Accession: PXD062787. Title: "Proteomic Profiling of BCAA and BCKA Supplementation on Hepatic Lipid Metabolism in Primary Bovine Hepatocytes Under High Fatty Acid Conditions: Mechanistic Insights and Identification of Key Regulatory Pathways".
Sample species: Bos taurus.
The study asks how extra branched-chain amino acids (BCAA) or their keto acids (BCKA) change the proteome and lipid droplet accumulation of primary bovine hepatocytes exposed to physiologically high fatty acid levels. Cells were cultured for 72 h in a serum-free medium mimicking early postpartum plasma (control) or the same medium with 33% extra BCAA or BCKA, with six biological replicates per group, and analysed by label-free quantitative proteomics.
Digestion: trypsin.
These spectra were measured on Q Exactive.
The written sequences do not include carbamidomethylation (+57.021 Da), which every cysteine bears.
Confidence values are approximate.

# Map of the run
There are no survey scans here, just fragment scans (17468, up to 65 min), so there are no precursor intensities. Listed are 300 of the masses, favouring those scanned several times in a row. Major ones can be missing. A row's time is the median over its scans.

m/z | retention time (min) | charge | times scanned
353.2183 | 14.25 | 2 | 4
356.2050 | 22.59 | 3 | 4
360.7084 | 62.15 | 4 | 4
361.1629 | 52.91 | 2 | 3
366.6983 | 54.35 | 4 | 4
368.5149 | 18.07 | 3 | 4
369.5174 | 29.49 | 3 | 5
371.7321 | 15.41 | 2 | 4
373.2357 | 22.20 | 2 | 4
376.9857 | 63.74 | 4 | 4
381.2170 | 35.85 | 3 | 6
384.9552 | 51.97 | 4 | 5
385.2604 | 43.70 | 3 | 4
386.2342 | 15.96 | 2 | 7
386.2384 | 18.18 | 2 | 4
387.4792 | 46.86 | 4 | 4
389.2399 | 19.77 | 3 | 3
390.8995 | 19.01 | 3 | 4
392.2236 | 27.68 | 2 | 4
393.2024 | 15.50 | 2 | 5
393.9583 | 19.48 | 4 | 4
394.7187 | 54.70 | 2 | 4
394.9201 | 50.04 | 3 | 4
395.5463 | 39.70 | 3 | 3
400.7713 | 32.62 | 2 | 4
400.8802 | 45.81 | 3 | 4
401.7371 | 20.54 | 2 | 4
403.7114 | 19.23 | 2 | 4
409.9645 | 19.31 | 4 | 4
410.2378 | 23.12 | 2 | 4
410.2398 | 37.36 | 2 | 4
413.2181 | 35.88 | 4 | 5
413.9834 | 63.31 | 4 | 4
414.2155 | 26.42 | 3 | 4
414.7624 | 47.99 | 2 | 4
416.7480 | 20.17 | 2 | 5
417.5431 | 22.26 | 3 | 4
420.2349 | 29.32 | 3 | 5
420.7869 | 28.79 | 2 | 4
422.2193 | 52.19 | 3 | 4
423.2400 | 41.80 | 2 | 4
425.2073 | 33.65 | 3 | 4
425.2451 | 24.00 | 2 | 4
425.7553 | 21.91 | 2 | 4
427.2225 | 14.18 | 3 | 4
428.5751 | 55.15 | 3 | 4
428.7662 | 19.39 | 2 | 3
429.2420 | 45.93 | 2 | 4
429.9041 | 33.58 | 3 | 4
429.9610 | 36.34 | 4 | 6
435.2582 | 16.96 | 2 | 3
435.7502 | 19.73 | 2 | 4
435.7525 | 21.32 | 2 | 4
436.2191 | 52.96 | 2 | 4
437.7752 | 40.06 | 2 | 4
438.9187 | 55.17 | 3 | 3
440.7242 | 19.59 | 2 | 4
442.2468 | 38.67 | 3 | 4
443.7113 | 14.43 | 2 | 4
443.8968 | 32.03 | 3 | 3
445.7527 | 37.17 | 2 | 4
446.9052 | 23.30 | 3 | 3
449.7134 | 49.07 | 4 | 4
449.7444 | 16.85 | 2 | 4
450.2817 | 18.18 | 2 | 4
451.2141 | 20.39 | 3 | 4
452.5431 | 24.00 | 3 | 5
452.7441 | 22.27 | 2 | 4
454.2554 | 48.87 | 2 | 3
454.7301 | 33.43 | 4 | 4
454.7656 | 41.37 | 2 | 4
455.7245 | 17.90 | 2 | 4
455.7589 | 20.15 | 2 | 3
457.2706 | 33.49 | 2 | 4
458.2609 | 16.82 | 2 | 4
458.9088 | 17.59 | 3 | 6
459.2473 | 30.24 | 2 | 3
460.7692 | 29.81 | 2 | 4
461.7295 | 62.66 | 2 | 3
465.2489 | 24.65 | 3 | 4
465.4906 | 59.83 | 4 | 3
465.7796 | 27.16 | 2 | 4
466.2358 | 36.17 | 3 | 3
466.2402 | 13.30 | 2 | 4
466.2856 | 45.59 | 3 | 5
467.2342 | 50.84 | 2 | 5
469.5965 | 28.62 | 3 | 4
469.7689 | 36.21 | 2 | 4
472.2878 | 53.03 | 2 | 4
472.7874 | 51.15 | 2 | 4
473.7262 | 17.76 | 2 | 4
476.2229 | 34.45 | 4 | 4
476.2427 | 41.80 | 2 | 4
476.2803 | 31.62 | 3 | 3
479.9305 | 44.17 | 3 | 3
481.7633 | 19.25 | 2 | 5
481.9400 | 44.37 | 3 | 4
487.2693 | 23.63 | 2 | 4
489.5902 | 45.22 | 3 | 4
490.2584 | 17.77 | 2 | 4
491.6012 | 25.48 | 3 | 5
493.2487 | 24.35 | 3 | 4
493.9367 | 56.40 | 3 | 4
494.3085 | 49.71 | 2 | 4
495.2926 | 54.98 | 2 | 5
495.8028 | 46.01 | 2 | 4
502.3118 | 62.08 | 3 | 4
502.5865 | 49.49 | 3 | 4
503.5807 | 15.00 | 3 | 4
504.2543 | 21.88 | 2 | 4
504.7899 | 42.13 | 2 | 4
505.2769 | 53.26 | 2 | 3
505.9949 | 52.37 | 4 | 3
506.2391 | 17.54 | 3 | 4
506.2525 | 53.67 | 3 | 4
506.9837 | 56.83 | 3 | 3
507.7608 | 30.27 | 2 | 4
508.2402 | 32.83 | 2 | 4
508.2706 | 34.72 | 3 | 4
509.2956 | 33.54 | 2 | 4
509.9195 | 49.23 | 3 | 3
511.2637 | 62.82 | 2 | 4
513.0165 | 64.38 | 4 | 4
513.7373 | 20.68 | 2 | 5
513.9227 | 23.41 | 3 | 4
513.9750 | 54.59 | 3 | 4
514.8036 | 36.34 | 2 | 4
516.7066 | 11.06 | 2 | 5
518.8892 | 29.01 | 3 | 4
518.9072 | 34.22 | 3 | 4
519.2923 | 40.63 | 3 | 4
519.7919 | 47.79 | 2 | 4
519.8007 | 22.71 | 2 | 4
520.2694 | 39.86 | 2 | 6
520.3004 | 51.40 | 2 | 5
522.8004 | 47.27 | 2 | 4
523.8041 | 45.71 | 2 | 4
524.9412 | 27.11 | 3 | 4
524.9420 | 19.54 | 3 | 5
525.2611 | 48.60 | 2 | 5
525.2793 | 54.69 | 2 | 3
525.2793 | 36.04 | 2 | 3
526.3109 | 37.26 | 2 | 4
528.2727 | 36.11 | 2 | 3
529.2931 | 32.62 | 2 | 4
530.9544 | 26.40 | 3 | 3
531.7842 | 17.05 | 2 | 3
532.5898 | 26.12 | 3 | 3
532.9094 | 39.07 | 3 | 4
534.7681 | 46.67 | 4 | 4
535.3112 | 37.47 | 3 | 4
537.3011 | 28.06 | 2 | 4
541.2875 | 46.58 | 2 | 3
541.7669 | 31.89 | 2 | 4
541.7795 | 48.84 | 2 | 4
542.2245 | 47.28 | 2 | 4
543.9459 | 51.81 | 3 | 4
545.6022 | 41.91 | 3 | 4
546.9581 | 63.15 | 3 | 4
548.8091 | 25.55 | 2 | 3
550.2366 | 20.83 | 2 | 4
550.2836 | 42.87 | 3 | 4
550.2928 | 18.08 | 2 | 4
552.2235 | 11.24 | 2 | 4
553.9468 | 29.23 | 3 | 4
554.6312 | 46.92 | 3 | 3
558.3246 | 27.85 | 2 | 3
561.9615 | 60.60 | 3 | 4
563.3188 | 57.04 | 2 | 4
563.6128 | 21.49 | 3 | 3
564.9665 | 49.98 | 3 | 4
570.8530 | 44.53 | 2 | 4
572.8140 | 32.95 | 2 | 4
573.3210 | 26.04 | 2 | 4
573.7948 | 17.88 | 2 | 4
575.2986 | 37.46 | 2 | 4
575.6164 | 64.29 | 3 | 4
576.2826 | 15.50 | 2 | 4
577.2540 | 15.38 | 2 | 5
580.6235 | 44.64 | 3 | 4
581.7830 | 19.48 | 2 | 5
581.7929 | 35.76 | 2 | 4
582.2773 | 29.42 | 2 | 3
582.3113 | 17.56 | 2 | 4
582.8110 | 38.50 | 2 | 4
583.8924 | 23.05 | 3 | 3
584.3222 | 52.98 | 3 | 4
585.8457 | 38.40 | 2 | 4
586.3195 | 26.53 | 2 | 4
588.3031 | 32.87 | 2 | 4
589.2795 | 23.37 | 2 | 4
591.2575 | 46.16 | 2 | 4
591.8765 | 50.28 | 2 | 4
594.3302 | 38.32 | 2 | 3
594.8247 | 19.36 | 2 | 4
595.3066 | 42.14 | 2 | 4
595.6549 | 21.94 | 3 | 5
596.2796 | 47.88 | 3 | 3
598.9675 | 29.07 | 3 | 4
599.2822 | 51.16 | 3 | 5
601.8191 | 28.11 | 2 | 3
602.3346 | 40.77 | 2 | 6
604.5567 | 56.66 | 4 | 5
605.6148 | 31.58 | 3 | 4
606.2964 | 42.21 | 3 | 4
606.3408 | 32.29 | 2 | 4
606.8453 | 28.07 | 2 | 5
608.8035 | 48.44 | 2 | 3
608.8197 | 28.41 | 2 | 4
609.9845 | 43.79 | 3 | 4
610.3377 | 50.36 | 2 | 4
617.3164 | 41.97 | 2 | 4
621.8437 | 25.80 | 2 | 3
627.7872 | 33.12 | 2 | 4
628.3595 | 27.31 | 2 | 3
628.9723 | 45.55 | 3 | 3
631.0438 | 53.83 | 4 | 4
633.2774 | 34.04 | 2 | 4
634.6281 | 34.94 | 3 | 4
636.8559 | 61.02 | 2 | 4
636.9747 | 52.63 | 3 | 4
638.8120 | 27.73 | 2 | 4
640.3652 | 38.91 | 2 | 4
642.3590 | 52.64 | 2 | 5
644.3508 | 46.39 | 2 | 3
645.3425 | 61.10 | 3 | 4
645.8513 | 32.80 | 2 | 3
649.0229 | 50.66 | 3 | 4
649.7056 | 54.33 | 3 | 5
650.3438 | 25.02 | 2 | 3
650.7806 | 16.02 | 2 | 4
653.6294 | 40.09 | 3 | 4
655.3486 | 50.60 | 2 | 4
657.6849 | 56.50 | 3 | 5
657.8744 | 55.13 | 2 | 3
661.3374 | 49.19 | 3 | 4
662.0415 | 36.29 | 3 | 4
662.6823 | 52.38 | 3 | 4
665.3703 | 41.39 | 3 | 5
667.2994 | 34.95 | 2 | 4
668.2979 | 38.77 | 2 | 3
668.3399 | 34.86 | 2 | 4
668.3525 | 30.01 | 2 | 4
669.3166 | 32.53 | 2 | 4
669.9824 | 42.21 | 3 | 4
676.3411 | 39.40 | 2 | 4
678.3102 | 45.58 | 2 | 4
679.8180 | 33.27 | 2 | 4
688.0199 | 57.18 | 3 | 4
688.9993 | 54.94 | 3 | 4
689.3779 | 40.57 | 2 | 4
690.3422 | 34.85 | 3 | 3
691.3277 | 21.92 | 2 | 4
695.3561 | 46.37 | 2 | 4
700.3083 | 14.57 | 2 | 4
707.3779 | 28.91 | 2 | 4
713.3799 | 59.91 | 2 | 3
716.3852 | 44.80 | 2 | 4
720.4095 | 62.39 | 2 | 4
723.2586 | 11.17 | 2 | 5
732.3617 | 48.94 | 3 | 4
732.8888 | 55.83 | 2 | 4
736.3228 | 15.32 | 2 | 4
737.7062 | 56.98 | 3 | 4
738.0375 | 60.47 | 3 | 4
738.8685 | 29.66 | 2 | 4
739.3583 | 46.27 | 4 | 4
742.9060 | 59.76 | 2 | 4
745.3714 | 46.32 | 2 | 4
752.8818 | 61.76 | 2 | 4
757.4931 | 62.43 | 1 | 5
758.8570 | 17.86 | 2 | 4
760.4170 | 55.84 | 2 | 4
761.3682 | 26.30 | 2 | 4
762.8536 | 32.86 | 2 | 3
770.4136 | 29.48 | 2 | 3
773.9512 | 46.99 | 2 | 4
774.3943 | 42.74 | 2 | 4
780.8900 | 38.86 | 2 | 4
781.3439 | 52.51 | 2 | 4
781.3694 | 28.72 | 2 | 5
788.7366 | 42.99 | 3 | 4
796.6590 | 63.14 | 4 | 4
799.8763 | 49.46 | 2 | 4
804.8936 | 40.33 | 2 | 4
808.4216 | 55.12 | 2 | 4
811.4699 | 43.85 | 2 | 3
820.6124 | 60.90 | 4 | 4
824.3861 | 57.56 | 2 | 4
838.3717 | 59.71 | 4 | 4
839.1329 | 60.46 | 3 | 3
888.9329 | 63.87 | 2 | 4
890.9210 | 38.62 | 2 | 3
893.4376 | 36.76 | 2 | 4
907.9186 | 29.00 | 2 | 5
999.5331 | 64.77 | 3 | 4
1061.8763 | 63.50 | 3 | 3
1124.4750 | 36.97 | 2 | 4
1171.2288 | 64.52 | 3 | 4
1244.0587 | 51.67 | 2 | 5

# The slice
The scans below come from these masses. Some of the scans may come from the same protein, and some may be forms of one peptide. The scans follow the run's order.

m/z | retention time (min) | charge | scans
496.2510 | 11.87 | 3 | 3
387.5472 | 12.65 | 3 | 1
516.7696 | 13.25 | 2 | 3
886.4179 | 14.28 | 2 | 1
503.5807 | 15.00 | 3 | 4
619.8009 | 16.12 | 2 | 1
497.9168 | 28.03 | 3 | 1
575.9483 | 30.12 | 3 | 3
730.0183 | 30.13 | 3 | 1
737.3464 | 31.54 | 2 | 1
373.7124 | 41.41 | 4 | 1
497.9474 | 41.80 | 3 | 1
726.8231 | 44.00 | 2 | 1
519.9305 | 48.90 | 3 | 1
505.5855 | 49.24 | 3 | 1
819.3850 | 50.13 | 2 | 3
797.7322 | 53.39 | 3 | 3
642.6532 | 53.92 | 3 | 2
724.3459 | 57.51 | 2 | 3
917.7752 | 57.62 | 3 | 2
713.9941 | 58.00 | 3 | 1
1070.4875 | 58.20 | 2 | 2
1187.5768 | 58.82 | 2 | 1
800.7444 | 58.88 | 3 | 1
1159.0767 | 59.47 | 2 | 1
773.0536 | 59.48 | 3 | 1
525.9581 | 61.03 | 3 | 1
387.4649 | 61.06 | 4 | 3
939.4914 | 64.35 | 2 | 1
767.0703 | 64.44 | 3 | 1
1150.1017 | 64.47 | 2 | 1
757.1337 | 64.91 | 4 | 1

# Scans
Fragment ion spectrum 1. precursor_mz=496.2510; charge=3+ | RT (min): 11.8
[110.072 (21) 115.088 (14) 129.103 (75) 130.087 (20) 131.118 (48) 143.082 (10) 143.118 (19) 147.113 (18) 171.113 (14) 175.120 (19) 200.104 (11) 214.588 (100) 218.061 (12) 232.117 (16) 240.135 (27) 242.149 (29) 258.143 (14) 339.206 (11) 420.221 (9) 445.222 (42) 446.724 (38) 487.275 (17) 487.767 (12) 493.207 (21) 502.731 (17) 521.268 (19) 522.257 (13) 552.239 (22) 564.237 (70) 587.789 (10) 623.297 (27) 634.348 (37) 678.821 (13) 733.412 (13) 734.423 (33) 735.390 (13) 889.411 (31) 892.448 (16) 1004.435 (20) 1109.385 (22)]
Rank 1: LQAAVDGPSDKKEE
Posterior probability: 90%
Labelled peaks: 242.149 b2 | 258.143 y4-H2O²⁺ | 445.222 y8²⁺ | 502.731 y9²⁺ | 587.789 y11²⁺ | 623.297 y12²⁺ | 678.821 y13-NH3²⁺ | 889.411 y8 | 1004.435 y9

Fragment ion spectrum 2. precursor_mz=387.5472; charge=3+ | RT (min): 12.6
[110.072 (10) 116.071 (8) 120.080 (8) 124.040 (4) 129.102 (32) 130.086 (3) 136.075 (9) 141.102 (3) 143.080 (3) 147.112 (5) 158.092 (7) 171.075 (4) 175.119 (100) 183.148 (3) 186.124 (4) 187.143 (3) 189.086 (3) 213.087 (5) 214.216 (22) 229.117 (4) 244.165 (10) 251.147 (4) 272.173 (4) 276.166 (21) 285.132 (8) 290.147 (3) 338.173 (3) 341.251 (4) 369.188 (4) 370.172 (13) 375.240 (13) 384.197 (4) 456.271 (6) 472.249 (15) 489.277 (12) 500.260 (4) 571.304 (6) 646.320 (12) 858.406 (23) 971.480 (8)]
Rank 1: KVIDDTNVTR
Posterior probability: 99%
Labelled peaks: 158.092 y1-NH3 | 175.119 y1 | 229.117 int. ID | 276.166 y2 | 341.251 b3 | 375.240 y3 | 472.249 y4-NH3 | 489.277 y4 | 571.304 b5

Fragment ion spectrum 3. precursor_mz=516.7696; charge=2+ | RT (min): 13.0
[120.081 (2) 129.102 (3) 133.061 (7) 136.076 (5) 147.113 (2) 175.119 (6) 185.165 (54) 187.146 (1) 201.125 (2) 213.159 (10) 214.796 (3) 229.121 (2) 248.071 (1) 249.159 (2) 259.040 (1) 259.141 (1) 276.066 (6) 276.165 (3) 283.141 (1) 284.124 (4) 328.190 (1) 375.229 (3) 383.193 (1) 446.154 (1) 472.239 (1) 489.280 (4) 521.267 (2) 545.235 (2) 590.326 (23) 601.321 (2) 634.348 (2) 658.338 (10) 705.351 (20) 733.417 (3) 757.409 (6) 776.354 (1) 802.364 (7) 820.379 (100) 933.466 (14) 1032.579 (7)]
Against scan 2, the neutral mass is about 128.10 Da lighter. Shared peaks include that scan's y1, y2, y3 and y4. Shifted by that mass: scan 2's b3 to 213.159 (b2 here).
Rank 1: VIDDTNVTR
Posterior probability: 99%
Labelled peaks: 175.119 y1 | 185.165 a2 | 201.125 int. VT | 213.159 b2 | 259.141 y2-NH3 | 276.165 y2 | 328.190 b3 | 375.229 y3 | 446.154 int. DDTN | 489.280 y4 | 590.326 y5 | 705.351 y6 | 802.364 y7-H2O | 820.379 y7 | 933.466 y8

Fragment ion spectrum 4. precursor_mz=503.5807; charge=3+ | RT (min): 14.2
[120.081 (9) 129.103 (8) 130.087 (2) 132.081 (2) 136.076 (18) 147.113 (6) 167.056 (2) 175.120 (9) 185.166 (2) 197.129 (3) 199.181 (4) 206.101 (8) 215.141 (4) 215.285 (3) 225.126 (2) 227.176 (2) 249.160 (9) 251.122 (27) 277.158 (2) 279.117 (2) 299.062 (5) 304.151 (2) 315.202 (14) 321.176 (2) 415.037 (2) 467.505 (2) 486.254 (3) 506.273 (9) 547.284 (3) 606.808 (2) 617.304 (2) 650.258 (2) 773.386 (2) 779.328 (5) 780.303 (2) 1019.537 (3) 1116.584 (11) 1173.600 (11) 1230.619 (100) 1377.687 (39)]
Rank 1: MFGGPGTASRPSSTR
Posterior probability: 99%
Labelled peaks: 120.081 immonium F | 175.120 y1 | 251.122 a2 | 279.117 b2 | 547.284 y5 | 606.808 y13-H2O²⁺ | 773.386 y7-NH3 | 1019.537 y10 | 1116.584 y11 | 1173.600 y12 | 1230.619 y13 | 1377.687 y14

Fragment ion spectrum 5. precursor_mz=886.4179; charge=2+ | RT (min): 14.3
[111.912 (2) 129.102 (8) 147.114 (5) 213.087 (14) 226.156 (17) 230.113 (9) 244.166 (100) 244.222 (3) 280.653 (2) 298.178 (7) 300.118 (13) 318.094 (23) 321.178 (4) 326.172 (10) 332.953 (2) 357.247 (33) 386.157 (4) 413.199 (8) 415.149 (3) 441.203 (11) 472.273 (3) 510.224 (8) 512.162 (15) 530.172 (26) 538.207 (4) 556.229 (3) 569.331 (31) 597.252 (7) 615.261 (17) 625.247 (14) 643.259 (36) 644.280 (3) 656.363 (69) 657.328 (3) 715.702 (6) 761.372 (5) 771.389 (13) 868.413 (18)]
Rank 1: AESPEEWNLQSWAPK
Posterior probability: 50%
Labelled peaks: 129.102 y1-H2O | 147.114 y1 | 226.156 y2-H2O | 244.166 y2 | 298.178 y3-NH3 | 615.261 a6 | 625.247 b6-H2O | 643.259 b6

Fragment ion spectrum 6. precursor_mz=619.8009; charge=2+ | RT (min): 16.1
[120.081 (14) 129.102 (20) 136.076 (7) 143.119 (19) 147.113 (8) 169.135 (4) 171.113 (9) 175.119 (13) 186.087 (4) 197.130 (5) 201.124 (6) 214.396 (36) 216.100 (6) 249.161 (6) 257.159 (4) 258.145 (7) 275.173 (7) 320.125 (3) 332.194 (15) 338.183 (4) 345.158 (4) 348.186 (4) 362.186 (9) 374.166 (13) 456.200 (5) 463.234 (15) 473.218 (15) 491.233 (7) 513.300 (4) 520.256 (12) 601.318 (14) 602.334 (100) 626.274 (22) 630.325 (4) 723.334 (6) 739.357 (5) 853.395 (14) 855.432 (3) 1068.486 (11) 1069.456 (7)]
Rank 1: AVSQNICQYR
Posterior probability: 99%
Labelled peaks: 136.076 immonium Y | 143.119 a2 | 171.113 b2 | 175.119 y1 | 258.145 b3 | 338.183 y2 | 491.233 y7²⁺ | 626.274 y4 | 739.357 y5 | 853.395 y6 | 1068.486 y8

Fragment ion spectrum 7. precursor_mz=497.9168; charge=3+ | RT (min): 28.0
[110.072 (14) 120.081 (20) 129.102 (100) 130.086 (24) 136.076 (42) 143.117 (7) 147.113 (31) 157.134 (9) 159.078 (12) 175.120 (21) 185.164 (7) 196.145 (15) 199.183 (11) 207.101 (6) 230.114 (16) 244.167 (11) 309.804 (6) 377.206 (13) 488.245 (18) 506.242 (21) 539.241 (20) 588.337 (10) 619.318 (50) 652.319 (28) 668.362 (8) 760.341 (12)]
Rank 1: MKGEAENILETEK
Posterior probability: 99%
Labelled peaks: 129.102 y1-H2O | 130.086 y1-NH3 | 147.113 y1 | 377.206 y3 | 488.245 y8²⁺ | 506.242 y4 | 619.318 y5 | 760.341 b7

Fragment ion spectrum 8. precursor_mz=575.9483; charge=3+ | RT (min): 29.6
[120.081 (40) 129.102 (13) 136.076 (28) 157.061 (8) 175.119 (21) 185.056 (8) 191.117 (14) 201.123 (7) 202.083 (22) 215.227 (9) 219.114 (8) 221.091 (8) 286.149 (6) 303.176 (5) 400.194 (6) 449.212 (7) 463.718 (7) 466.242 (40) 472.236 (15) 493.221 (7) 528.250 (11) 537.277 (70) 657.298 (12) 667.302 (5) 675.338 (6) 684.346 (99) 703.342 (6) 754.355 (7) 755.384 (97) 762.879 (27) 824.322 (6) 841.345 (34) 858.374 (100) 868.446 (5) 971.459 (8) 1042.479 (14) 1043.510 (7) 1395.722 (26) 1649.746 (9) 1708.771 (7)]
Rank 1: SNEQRQDIAFAYQR
Posterior probability: 99%
Labelled peaks: 120.081 immonium F | 136.076 immonium Y | 175.119 y1 | 185.056 b2-NH3 | 191.117 int. AF-CO | 202.083 b2 | 219.114 int. AF | 286.149 y2-NH3 | 303.176 y2 | 400.194 int. RQD | 449.212 y3-NH3 | 466.242 y3 | 528.250 int. NEQR | 537.277 y4 | 684.346 y5 | 754.355 y12-NH3²⁺ | 755.384 y6 | 762.879 y12²⁺ | 841.345 b7-NH3 | 858.374 b7 | 971.459 b8 | 1042.479 b9 | 1395.722 y11

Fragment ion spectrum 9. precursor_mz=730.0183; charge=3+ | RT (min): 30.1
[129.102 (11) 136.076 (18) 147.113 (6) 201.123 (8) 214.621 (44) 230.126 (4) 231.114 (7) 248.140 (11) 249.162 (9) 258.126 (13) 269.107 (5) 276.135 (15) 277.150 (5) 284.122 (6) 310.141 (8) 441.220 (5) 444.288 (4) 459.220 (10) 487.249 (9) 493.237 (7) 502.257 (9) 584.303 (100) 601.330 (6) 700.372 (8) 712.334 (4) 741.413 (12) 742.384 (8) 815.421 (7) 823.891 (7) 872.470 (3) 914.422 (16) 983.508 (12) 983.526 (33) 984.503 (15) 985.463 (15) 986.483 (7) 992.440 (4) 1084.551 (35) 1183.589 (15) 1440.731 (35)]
Rank 1: NEKEAVGEGAVLYEDPPDQK
Posterior probability: 90%
Labelled peaks: 129.102 y1-H2O | 136.076 immonium Y | 147.113 y1 | 310.141 int. DPP | 487.249 y4 | 493.237 b10²⁺ | 584.303 y5 | 914.422 b9 | 985.463 b10

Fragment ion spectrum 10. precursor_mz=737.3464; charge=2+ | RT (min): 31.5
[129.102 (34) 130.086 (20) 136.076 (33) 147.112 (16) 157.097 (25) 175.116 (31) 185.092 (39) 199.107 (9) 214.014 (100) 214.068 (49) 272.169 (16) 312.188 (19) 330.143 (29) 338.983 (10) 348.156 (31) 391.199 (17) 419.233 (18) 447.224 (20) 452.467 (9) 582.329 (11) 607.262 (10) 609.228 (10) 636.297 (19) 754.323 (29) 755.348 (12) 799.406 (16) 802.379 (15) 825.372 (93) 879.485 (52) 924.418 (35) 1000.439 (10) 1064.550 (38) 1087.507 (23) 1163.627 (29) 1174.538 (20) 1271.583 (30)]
Rank 1: TTPSYVAFSDTER
Posterior probability: 99%
Labelled peaks: 136.076 immonium Y | 175.116 y1 | 185.092 b2-H2O | 330.143 int. PSY-H2O | 348.156 int. PSY | 447.224 int. PSYV | 607.262 y5 | 636.297 y11²⁺ | 754.323 y6 | 825.372 y7 | 1087.507 y9 | 1174.538 y10 | 1271.583 y11

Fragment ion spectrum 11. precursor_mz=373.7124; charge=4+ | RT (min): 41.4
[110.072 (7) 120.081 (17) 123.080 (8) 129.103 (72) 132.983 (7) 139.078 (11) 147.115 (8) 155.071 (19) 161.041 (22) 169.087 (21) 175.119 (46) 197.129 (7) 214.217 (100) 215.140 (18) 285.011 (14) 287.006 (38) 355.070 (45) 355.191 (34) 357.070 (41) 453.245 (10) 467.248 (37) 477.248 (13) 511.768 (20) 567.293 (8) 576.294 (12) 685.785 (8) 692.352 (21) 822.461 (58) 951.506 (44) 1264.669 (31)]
Rank 1: VKLEAEINTYRR
Posterior probability: 99%
Labelled peaks: 175.119 y1 | 355.191 y5²⁺ | 467.248 y7-H2O²⁺ | 511.768 y8²⁺ | 567.293 y9-H2O²⁺ | 576.294 y9²⁺ | 692.352 y5-NH3 | 822.461 y6 | 951.506 y7 | 1264.669 y10

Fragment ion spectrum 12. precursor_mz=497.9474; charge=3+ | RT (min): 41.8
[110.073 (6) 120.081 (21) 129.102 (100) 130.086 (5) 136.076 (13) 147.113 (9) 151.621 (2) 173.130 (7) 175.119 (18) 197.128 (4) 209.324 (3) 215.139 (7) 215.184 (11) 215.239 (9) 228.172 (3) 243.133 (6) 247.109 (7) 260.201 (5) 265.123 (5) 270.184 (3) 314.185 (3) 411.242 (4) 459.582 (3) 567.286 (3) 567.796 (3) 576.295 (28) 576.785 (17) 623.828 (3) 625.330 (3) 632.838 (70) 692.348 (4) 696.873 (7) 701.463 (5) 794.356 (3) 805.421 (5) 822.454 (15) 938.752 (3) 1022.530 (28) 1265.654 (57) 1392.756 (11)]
Same neutral mass as scan 11, at another charge and at about the same time. Shared peaks include that scan's y1, y6 and y9²⁺.
Rank 1: VKLEAEINTYRR
Posterior probability: 99%
Labelled peaks: 136.076 immonium Y | 175.119 y1 | 215.139 int. LE-CO | 228.172 b2 | 243.133 int. LE | 567.286 y9-H2O²⁺ | 576.295 y9²⁺ | 623.828 y10-H2O²⁺ | 632.838 y10²⁺ | 692.348 y5-NH3 | 696.873 y11²⁺ | 805.421 y6-NH3 | 822.454 y6 | 1022.530 y8 | 1392.756 y11

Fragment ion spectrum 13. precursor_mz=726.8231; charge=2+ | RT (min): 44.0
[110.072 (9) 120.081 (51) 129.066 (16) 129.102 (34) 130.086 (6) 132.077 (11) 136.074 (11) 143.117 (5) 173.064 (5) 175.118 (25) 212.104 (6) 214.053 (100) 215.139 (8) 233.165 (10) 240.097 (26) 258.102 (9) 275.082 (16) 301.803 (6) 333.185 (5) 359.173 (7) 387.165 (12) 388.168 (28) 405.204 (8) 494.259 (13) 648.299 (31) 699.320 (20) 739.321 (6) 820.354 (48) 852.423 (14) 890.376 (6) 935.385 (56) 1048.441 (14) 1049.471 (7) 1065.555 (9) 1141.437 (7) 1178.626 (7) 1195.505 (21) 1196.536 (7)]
Rank 1: EQFLDGDGWTER
Posterior probability: 90%
Labelled peaks: 120.081 immonium F | 175.118 y1 | 240.097 b2-H2O | 258.102 b2 | 387.165 b3-H2O | 405.204 y3 | 648.299 y5 | 820.354 y7 | 935.385 y8 | 1048.441 b9

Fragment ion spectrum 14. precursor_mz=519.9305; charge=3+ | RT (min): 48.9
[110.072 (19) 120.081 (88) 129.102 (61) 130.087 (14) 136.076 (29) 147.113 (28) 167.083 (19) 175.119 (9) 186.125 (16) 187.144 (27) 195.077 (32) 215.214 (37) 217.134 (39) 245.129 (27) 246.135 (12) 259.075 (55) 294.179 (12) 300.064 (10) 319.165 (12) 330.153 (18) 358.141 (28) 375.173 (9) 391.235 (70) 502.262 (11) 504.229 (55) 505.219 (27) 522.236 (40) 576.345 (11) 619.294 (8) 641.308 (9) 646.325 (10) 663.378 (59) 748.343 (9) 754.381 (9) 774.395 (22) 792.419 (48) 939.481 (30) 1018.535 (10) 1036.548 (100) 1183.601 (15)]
Rank 1: QM[Oxidation]VFPFESGKPFK
Posterior probability: 99%
Labelled peaks: 120.081 immonium F | 129.102 y1-H2O | 130.087 y1-NH3 | 147.113 y1 | 217.134 int. FP-CO | 245.129 int. FP | 259.075 b2-NH3 | 294.179 y2 | 358.141 b3-NH3 | 375.173 b3 | 391.235 y3 | 504.229 b4-H2O | 505.219 b4-NH3 | 522.236 b4 | 576.345 y5 | 619.294 b5 | 663.378 y6 | 748.343 b6-H2O | 774.395 y7-H2O | 792.419 y7 | 939.481 y8 | 1018.535 y9-H2O | 1036.548 y9 | 1183.601 y10

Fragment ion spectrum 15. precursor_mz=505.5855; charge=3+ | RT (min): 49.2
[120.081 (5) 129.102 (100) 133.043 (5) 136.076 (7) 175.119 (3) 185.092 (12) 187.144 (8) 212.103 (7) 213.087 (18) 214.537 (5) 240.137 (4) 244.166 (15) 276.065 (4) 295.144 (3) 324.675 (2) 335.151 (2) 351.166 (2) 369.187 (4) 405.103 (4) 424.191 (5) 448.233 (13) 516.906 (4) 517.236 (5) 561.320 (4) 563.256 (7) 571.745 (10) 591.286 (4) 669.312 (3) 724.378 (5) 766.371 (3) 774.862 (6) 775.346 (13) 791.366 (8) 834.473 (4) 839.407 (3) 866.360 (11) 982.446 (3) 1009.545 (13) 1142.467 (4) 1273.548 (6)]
Rank 1: YRDQIDYIICR
Posterior probability: 99%
Labelled peaks: 133.043 immonium C(cam) | 136.076 immonium Y | 175.119 y1 | 335.151 y2 | 448.233 y3 | 561.320 y4 | 563.256 b4 | 724.378 y5 | 791.366 b6 | 839.407 y6

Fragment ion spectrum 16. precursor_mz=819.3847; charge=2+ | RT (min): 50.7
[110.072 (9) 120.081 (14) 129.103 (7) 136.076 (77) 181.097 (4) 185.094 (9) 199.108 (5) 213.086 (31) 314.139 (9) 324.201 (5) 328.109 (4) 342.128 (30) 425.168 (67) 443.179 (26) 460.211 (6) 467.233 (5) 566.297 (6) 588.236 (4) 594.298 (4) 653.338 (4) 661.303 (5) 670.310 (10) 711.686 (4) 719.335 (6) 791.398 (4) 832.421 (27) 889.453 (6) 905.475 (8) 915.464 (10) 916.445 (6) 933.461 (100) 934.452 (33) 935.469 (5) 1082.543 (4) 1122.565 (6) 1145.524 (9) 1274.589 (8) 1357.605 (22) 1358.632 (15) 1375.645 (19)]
Rank 1: KCELSTLCDGGELR
Posterior probability: 60%
Labelled peaks: 460.211 y8²⁺ | 719.335 b6 | 832.421 b7

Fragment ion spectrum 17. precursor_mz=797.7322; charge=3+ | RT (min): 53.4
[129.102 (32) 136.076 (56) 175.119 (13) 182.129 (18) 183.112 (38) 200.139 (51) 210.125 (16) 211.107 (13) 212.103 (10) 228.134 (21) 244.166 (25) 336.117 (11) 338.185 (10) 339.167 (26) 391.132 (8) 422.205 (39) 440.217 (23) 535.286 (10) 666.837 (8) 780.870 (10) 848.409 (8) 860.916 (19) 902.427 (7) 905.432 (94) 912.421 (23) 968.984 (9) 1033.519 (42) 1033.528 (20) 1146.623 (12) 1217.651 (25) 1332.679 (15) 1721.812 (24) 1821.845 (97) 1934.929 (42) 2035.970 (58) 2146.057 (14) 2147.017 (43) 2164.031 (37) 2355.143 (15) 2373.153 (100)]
Rank 1: QVQTLTCEVDALKGTNESLER
Posterior probability: 99%
Labelled peaks: 175.119 y1 | 200.139 a2 | 210.125 b2-H2O | 211.107 b2-NH3 | 228.134 b2 | 338.185 b3-H2O | 339.167 b3-NH3 | 440.217 b4-NH3 | 666.837 y12²⁺ | 848.409 y7 | 860.916 y15²⁺ | 902.427 y16-H2O²⁺ | 905.432 y8 | 1033.528 y9 | 1146.623 y10 | 1217.651 y11 | 1332.679 y12 | 1821.845 y16 | 1934.929 y17 | 2035.970 y18 | 2146.057 y19-H2O | 2147.017 y19-NH3 | 2164.031 y19

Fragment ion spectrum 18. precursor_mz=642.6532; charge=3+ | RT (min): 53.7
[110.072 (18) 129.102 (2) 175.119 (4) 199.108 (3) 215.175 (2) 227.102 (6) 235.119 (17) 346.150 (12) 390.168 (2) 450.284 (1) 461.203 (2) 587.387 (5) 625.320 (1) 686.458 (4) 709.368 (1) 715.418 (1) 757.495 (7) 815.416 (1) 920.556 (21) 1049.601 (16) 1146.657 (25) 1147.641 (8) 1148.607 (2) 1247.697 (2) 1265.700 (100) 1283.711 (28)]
Rank 1: TDLEKDIVSDTSGDFRK
Posterior probability: 60%
Labelled peaks: 129.102 y1-H2O | 450.284 y3 | 709.368 y6 | 815.416 b7
Probable co-eluting peptide: HPEYAVSVLLR, 2+, precursor 642.36. Ions: 175.119 y1 | 235.119 b2 | 587.387 y5 | 686.458 y6 | 757.495 y7 | 920.556 y8 | 1049.601 y9 | 1146.657 y10

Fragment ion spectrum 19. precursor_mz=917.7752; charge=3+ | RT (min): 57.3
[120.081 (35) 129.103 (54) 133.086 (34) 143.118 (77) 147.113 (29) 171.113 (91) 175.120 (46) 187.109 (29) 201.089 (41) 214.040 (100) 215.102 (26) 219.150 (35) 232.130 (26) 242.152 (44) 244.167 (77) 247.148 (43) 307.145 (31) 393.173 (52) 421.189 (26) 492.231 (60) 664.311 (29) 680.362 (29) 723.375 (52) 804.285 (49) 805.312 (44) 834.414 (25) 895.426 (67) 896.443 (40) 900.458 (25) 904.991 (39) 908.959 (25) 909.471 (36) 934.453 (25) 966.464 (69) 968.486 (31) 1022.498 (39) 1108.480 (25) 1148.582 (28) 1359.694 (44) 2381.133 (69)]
Rank 1: GLAESACQLETLKLENCGLTAANCK
Posterior probability: 90%
Labelled peaks: 129.103 y1-H2O | 143.118 a2 | 147.113 y1 | 171.113 b2 | 242.152 b3 | 307.145 y2 | 421.189 y3 | 492.231 y4 | 664.311 y6 | 834.414 y8 | 1108.480 y10 | 2381.133 y21

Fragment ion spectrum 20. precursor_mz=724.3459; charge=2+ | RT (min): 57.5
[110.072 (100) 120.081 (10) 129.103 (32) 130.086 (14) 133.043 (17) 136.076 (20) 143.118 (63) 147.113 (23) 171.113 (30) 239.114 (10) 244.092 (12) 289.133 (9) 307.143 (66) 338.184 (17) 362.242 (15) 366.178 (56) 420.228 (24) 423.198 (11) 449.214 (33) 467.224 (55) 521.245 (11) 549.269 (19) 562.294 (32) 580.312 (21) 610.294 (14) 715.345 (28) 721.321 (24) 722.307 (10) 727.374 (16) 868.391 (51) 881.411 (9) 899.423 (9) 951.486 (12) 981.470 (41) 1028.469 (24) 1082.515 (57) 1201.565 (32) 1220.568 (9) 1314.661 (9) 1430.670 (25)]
Rank 1: QGQDLNKDECLK
Posterior probability: 85%
Runners-up: QGQDLNKDELCK - 5%
The peaks leave doubt about the order of one residue pair.
Labelled peaks, taking the likeliest candidate: 129.103 y1-H2O | 130.086 y1-NH3 | 133.043 immonium C(cam) | 147.113 y1 | 420.228 y3 | 549.269 y4 | 715.345 prec-H2O²⁺ | 881.411 b8-H2O | 899.423 b8 | 1028.469 b9

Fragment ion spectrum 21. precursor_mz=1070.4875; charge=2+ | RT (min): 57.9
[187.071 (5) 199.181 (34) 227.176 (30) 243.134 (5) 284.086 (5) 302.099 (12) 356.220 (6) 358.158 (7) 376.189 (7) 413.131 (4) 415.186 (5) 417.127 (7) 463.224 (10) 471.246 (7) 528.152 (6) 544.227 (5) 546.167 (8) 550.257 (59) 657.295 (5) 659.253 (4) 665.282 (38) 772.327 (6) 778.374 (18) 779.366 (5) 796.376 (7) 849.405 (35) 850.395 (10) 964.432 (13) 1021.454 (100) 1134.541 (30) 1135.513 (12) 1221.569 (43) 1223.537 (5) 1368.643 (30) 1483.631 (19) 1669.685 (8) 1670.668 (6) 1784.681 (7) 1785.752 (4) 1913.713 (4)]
Rank 1: LLEDGEDFSLGDALDSSNSR
Posterior probability: 99%
Labelled peaks: 187.071 int. GE | 199.181 a2 | 227.176 b2 | 243.134 int. LE | 284.086 int. EDG-H2O | 302.099 int. EDG | 356.220 b3 | 358.158 int. LED | 376.189 y3 | 417.127 int. DGED | 463.224 y4 | 471.246 b4 | 550.257 y5 | 665.282 y6 | 772.327 b7 | 778.374 y7 | 849.405 y8 | 964.432 y9 | 1021.454 y10 | 1134.541 y11 | 1221.569 y12 | 1368.643 y13

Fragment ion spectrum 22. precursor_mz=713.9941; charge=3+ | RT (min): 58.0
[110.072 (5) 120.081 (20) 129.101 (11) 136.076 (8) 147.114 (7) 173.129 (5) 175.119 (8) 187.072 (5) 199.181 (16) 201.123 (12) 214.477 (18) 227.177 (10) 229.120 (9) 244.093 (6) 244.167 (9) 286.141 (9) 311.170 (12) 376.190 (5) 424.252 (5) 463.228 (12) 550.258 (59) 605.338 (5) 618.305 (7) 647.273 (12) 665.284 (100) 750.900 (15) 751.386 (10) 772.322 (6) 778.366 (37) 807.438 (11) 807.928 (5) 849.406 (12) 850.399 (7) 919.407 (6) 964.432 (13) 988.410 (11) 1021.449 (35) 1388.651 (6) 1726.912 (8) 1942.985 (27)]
The same neutral mass as scan 21, in a different charge state and at about the same time. The peaks in common include scan 21's y3, y4, y5, y6, y7, y8, y9 and y10.
Rank 1: LLEDGEDFSLGDALDSSNSR
Posterior probability: 99%
Labelled peaks: 120.081 immonium F | 173.129 int. SL-CO | 175.119 y1 | 187.072 int. GE | 199.181 a2 | 201.123 int. SL | 227.177 b2 | 229.120 int. LD | 244.093 int. GDA | 286.141 int. LGD | 376.190 y3 | 463.228 y4 | 550.258 y5 | 647.273 y6-H2O | 665.284 y6 | 772.322 b7 | 778.366 y7 | 849.406 y8 | 919.407 b8 | 964.432 y9 | 988.410 b9-H2O | 1021.449 y10

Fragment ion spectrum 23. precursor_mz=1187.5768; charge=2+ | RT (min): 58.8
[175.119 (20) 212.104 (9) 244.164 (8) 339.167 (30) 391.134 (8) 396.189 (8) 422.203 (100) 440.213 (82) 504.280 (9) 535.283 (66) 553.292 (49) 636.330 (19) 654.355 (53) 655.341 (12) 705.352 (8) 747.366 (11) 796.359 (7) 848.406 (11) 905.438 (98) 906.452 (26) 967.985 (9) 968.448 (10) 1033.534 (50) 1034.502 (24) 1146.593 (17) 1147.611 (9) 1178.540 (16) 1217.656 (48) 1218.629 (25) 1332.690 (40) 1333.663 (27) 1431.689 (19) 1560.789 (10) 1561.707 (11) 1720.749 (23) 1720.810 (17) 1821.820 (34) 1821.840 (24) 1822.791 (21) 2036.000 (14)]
Relative to scan 17, the neutral mass is about 17.04 Da lighter. The peaks in common include that scan's y1, y7, y8, y9, y11, y12, y16 and y18.
Rank 1: [Gln->pyro-Glu]-QVQTLTCEVDALKGTNESLER
Posterior probability: 99%
Labelled peaks: 175.119 y1 | 339.167 b3 | 422.203 b4-H2O | 440.213 b4 | 504.280 y4 | 535.283 b5-H2O | 553.292 b5 | 636.330 b6-H2O | 654.355 b6 | 747.366 y6 | 796.359 b7-H2O | 848.406 y7 | 905.438 y8 | 967.985 y17²⁺ | 1033.534 y9 | 1146.593 y10 | 1217.656 y11 | 1332.690 y12 | 1560.789 y14 | 1720.810 y15 | 1821.840 y16 | 2036.000 y18

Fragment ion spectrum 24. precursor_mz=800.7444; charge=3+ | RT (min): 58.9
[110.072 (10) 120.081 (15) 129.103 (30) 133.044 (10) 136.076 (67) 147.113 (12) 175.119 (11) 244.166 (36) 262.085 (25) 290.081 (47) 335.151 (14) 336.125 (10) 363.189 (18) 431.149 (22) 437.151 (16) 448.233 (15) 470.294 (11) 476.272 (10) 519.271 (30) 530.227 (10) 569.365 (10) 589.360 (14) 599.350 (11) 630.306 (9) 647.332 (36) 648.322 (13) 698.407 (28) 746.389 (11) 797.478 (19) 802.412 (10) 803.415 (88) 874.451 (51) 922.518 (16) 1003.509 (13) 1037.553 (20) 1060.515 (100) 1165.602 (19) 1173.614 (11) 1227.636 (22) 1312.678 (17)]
Rank 1: DLKELVVSNNDIGEAGVQALCR
Posterior probability: 99%
Labelled peaks: 133.044 immonium C(cam) | 175.119 y1 | 335.151 y2 | 448.233 y3 | 519.271 y4 | 599.350 b5 | 630.306 y5-NH3 | 647.332 y5 | 698.407 b6 | 746.389 y6 | 797.478 b7 | 803.415 y7 | 874.451 y8 | 1003.509 y9 | 1060.515 y10 | 1173.614 y11 | 1227.636 b11
Probable co-eluting peptide: CEFQDAYVLLSEK, 2+, precursor 801.38. Ions: 147.113 y1 | 290.081 b2 | 363.189 y3 | 437.151 b3 | 476.272 y4 | 589.360 y5 | 1037.553 y9 | 1312.678 y11

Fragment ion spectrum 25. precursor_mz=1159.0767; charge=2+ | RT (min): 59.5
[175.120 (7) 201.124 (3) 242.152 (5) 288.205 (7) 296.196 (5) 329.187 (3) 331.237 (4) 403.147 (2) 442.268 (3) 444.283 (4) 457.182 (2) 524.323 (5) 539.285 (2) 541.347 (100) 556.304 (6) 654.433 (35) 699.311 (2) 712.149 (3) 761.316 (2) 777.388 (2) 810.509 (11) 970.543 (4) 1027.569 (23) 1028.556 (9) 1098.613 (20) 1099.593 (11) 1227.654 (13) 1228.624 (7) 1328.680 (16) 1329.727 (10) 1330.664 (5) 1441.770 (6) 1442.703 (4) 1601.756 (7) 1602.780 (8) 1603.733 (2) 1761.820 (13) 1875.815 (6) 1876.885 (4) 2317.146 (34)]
Rank 1: LSLQNCCLTEAGCGVLPGVLR
Posterior probability: 99%
Labelled peaks: 175.120 y1 | 201.124 b2 | 242.152 int. LQ | 288.205 y2 | 296.196 b3-H2O | 442.268 b4 | 524.323 y5-NH3 | 539.285 b5-NH3 | 541.347 y5 | 556.304 b5 | 654.433 y6 | 699.311 b6-NH3 | 810.509 y8 | 970.543 y9 | 1027.569 y10 | 1098.613 y11 | 1227.654 y12 | 1328.680 y13 | 1441.770 y14 | 1761.820 y16 | 2317.146 prec

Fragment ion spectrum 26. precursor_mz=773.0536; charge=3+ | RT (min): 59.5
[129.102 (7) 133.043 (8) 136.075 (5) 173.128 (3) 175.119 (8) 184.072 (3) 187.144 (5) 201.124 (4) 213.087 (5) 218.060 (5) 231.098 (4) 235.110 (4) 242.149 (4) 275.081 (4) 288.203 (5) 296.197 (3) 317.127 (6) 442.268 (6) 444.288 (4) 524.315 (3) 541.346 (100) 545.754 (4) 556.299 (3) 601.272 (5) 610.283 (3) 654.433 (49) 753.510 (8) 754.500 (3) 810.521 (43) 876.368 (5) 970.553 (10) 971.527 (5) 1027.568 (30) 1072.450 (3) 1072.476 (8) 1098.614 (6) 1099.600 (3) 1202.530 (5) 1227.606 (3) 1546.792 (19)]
The same neutral mass as scan 25, in a different charge state and at about the same time. Recurring here: that scan's y1, y2, y5, y6, y8, y9, y10 and y11.
Rank 1: LSLQNCCLTEAGCGVLPGVLR
Posterior probability: 99%
Labelled peaks: 133.043 immonium C(cam) | 173.128 a2 | 175.119 y1 | 201.124 b2 | 213.087 int. TE-H2O | 218.060 int. GC | 231.098 int. TE | 242.149 int. LQ | 275.081 int. NC | 288.203 y2 | 296.197 b3-H2O | 317.127 int. CGV | 442.268 b4 | 444.288 y4 | 524.315 y5-NH3 | 541.346 y5 | 556.299 b5 | 654.433 y6 | 753.510 y7 | 810.521 y8 | 876.368 b7 | 970.553 y9 | 1027.568 y10 | 1072.476 b9-H2O | 1098.614 y11 | 1202.530 b10-NH3

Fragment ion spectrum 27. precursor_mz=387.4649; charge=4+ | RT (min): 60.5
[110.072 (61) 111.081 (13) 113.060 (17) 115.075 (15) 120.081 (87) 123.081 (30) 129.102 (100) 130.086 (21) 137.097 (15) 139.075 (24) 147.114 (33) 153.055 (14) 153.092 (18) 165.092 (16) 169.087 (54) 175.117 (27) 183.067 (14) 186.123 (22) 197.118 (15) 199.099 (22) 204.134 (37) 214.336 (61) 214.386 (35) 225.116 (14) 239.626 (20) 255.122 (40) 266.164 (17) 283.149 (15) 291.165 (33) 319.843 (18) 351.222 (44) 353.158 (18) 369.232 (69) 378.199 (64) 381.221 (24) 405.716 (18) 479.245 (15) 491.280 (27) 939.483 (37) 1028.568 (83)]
Rank 1: HKPDFGKFVLSSGK
Posterior probability: 99%
Labelled peaks: 110.072 immonium H | 120.081 immonium F | 129.102 y1-H2O | 130.086 y1-NH3 | 147.114 y1 | 186.123 y2-H2O | 204.134 y2 | 239.626 b4²⁺ | 266.164 b2 | 291.165 y3 | 378.199 y4 | 405.716 b7²⁺ | 479.245 b8²⁺ | 491.280 y5 | 939.483 b8-H2O

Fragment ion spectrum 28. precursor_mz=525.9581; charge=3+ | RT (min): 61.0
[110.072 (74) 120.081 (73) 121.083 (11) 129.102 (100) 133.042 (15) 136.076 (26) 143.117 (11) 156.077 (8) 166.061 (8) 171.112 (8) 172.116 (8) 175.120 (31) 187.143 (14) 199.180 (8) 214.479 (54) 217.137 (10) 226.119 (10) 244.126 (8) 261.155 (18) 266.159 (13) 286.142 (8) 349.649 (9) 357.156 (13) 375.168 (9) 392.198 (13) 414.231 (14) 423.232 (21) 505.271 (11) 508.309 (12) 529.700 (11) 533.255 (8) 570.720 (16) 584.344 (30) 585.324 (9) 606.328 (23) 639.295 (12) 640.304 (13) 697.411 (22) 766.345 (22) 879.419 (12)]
Rank 1: GLKDGIILCTLMNK
Posterior probability: 99%
Labelled peaks: 129.102 y1-H2O | 133.042 immonium C(cam) | 143.117 a2 | 171.112 b2 | 244.126 y2-NH3 | 261.155 y2 | 375.168 y3-NH3 | 392.198 y3 | 414.231 b4 | 505.271 y4 | 584.344 b6 | 606.328 y5 | 697.411 b7 | 766.345 y6

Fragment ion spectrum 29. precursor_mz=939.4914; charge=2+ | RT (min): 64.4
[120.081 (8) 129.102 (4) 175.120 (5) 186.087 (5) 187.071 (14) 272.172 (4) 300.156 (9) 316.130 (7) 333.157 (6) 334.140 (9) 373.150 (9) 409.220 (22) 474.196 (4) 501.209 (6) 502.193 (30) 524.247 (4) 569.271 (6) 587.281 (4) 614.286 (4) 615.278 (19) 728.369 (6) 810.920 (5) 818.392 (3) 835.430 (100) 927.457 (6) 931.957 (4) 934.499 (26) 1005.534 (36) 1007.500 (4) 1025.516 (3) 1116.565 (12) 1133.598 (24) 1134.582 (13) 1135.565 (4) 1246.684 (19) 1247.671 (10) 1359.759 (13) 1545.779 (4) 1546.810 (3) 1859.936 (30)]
Rank 1: QGFGELLQAVPLTDSFR
Posterior probability: 99%
Labelled peaks: 120.081 immonium F | 175.120 y1 | 186.087 b2 | 187.071 int. GE | 300.156 int. GEL | 316.130 b3-NH3 | 333.157 b3 | 334.140 int. FGE | 373.150 b4-NH3 | 409.220 y3 | 501.209 b5-H2O | 502.193 b5-NH3 | 524.247 y4 | 614.286 b6-H2O | 615.278 b6-NH3 | 728.369 b7-NH3 | 818.392 y7-NH3 | 835.430 y7 | 927.457 b9-NH3 | 934.499 y8 | 1005.534 y9 | 1116.565 y10-NH3 | 1133.598 y10 | 1246.684 y11 | 1359.759 y12

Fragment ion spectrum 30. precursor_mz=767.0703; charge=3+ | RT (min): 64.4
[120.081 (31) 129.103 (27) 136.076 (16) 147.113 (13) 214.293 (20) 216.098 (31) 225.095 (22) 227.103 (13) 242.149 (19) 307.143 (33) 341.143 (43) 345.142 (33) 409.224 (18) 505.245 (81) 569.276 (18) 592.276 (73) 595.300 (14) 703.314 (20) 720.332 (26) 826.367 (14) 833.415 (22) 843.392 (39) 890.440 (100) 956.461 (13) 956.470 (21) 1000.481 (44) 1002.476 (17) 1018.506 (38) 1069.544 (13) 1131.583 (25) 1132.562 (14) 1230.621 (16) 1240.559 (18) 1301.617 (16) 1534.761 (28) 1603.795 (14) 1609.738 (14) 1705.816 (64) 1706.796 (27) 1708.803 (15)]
Rank 1: TNELGDGGVLLVLQGLQSPTCK
Posterior probability: 99%
Labelled peaks: 129.103 y1-H2O | 147.113 y1 | 216.098 b2 | 242.149 int. LQ | 307.143 y2 | 345.142 b3 | 505.245 y4 | 592.276 y5 | 703.314 y6-NH3 | 720.332 y6 | 826.367 b9-NH3 | 833.415 y7 | 843.392 b9 | 890.440 y8 | 956.470 b10 | 1000.481 y9-H2O | 1018.506 y9 | 1069.544 b11 | 1131.583 y10

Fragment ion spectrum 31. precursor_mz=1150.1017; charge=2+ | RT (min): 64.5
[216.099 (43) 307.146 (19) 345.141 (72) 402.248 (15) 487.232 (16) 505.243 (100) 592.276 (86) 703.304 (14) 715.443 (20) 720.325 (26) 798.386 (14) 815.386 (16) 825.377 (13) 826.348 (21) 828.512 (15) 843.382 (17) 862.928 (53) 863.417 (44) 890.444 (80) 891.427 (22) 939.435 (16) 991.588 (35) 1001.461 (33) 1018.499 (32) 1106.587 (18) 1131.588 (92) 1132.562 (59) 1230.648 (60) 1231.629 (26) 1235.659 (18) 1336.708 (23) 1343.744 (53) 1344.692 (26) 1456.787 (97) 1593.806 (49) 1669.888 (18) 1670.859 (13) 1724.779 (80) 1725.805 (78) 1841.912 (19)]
Same neutral mass as scan 30, in a different charge state and at about the same time. Recurring here: that scan's b9, y2, y4, y5, y6, y8, y9 and y10.
Rank 1: TNELGDGGVLLVLQGLQSPTCK
Posterior probability: 99%
Labelled peaks: 216.099 b2 | 307.146 y2 | 345.141 b3 | 487.232 y4-H2O | 505.243 y4 | 592.276 y5 | 703.304 y6-NH3 | 720.325 y6 | 815.386 a9 | 825.377 b9-H2O | 826.348 b9-NH3 | 843.382 b9 | 890.444 y8 | 939.435 b10-NH3 | 1001.461 y9-NH3 | 1018.499 y9 | 1131.588 y10 | 1230.648 y11 | 1343.744 y12

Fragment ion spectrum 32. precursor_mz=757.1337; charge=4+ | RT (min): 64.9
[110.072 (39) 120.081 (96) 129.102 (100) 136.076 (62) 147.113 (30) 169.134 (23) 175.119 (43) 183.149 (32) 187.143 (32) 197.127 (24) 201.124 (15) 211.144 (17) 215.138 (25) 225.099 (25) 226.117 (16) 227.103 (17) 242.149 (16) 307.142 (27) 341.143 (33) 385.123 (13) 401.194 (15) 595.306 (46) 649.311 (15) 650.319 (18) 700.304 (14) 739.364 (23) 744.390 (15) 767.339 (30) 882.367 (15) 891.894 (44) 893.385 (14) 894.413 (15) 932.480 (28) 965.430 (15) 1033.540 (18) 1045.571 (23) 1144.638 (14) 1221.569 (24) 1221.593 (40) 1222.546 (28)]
Rank 1: FKLPPGEYIVVPSTFEPNKDGDFCIR
Posterior probability: 90%
Labelled peaks: 120.081 immonium F | 136.076 immonium Y | 175.119 y1 | 341.143 int. EPN | 595.306 y4 | 767.339 y6 | 882.367 y7 | 891.894 y15²⁺ | 932.480 b8 | 1045.571 b9 | 1144.638 b10 | 1221.569 y10

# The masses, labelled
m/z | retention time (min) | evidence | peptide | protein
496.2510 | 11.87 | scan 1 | LQAAVDGPSDKKEE | BCAP31
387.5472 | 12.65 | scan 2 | KVIDDTNVTR | KRT18
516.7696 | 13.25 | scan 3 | VIDDTNVTR | KRT18
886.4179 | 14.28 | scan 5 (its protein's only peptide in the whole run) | AESPEEWNLQSWAPK (uncertain) | SKIDA1, if the peptide is right (rests on one peptide)
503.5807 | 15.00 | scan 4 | MFGGPGTASRPSSTR | VIM
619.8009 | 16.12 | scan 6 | AVSQNICQYR | CCAR2
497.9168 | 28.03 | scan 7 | MKGEAENILETEK | PLGRKT
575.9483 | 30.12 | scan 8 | SNEQRQDIAFAYQR | ANXA2
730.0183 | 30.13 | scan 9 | NEKEAVGEGAVLYEDPPDQK | APEX1
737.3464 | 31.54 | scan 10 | TTPSYVAFSDTER | HSPA6
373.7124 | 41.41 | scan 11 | VKLEAEINTYRR | KRT18
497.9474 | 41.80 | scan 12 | VKLEAEINTYRR | KRT18
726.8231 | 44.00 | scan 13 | EQFLDGDGWTER | CALR
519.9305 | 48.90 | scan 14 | QM[Oxidation]VFPFESGKPFK | LGALS3
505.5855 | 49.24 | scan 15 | YRDQIDYIICR | CFDP2
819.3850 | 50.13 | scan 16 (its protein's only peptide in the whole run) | KCELSTLCDGGELR (uncertain) | DGKG, if the peptide is right (rests on one peptide)
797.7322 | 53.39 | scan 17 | QVQTLTCEVDALKGTNESLER | VIM
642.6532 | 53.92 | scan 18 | TDLEKDIVSDTSGDFRK (uncertain) | ANXA2, if the peptide is right
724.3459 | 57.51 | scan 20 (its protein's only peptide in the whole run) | QGQDLNKDECLK | FMR1NB (rests on one peptide)
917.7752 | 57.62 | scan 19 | GLAESACQLETLKLENCGLTAANCK | RNH1
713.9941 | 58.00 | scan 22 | LLEDGEDFSLGDALDSSNSR | KRT18
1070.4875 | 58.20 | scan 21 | LLEDGEDFSLGDALDSSNSR | KRT18
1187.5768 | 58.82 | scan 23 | [Gln->pyro-Glu]-QVQTLTCEVDALKGTNESLER | VIM
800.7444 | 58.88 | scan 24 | DLKELVVSNNDIGEAGVQALCR | RNH1
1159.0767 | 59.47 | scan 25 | LSLQNCCLTEAGCGVLPGVLR | RNH1
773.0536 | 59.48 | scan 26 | LSLQNCCLTEAGCGVLPGVLR | RNH1
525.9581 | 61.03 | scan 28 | GLKDGIILCTLMNK | CNN2
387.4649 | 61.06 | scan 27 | HKPDFGKFVLSSGK | CALR
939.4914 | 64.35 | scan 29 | QGFGELLQAVPLTDSFR | APEX1
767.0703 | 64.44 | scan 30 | TNELGDGGVLLVLQGLQSPTCK | RNH1
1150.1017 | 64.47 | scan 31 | TNELGDGGVLLVLQGLQSPTCK | RNH1
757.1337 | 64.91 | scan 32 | FKLPPGEYIVVPSTFEPNKDGDFCIR | CAPN2

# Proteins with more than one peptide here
- Scans 2, 3, 11, 12, 21 and 22: 4 peptides of KRT18 protein (KRT18, A6H7D3). These scans cover residues 199-208 and 383-414 of its 442 residues.
- Scans 4, 17 and 23: 2 peptides of Vimentin (VIM, P48616). These scans cover residues 14-28 and 322-342 of its 466 residues.
- Scans 9 and 29: 2 peptides of DNA repair nuclease/redox regulator APEX1 (APEX1, P23196). These scans cover residues 33-52 and 238-254 of its 318 residues.
- Scans 13 and 27: 2 peptides of Calreticulin (CALR, P52193). These scans cover residues 25-36 and 42-55 of its 417 residues.
- Scans 19, 24, 25, 26, 30 and 31: 4 peptides of Ribonuclease inhibitor (RNH1, A0AAA9SSX1). These scans cover residues 134-155, 159-179 and 240-286 of its 530 residues.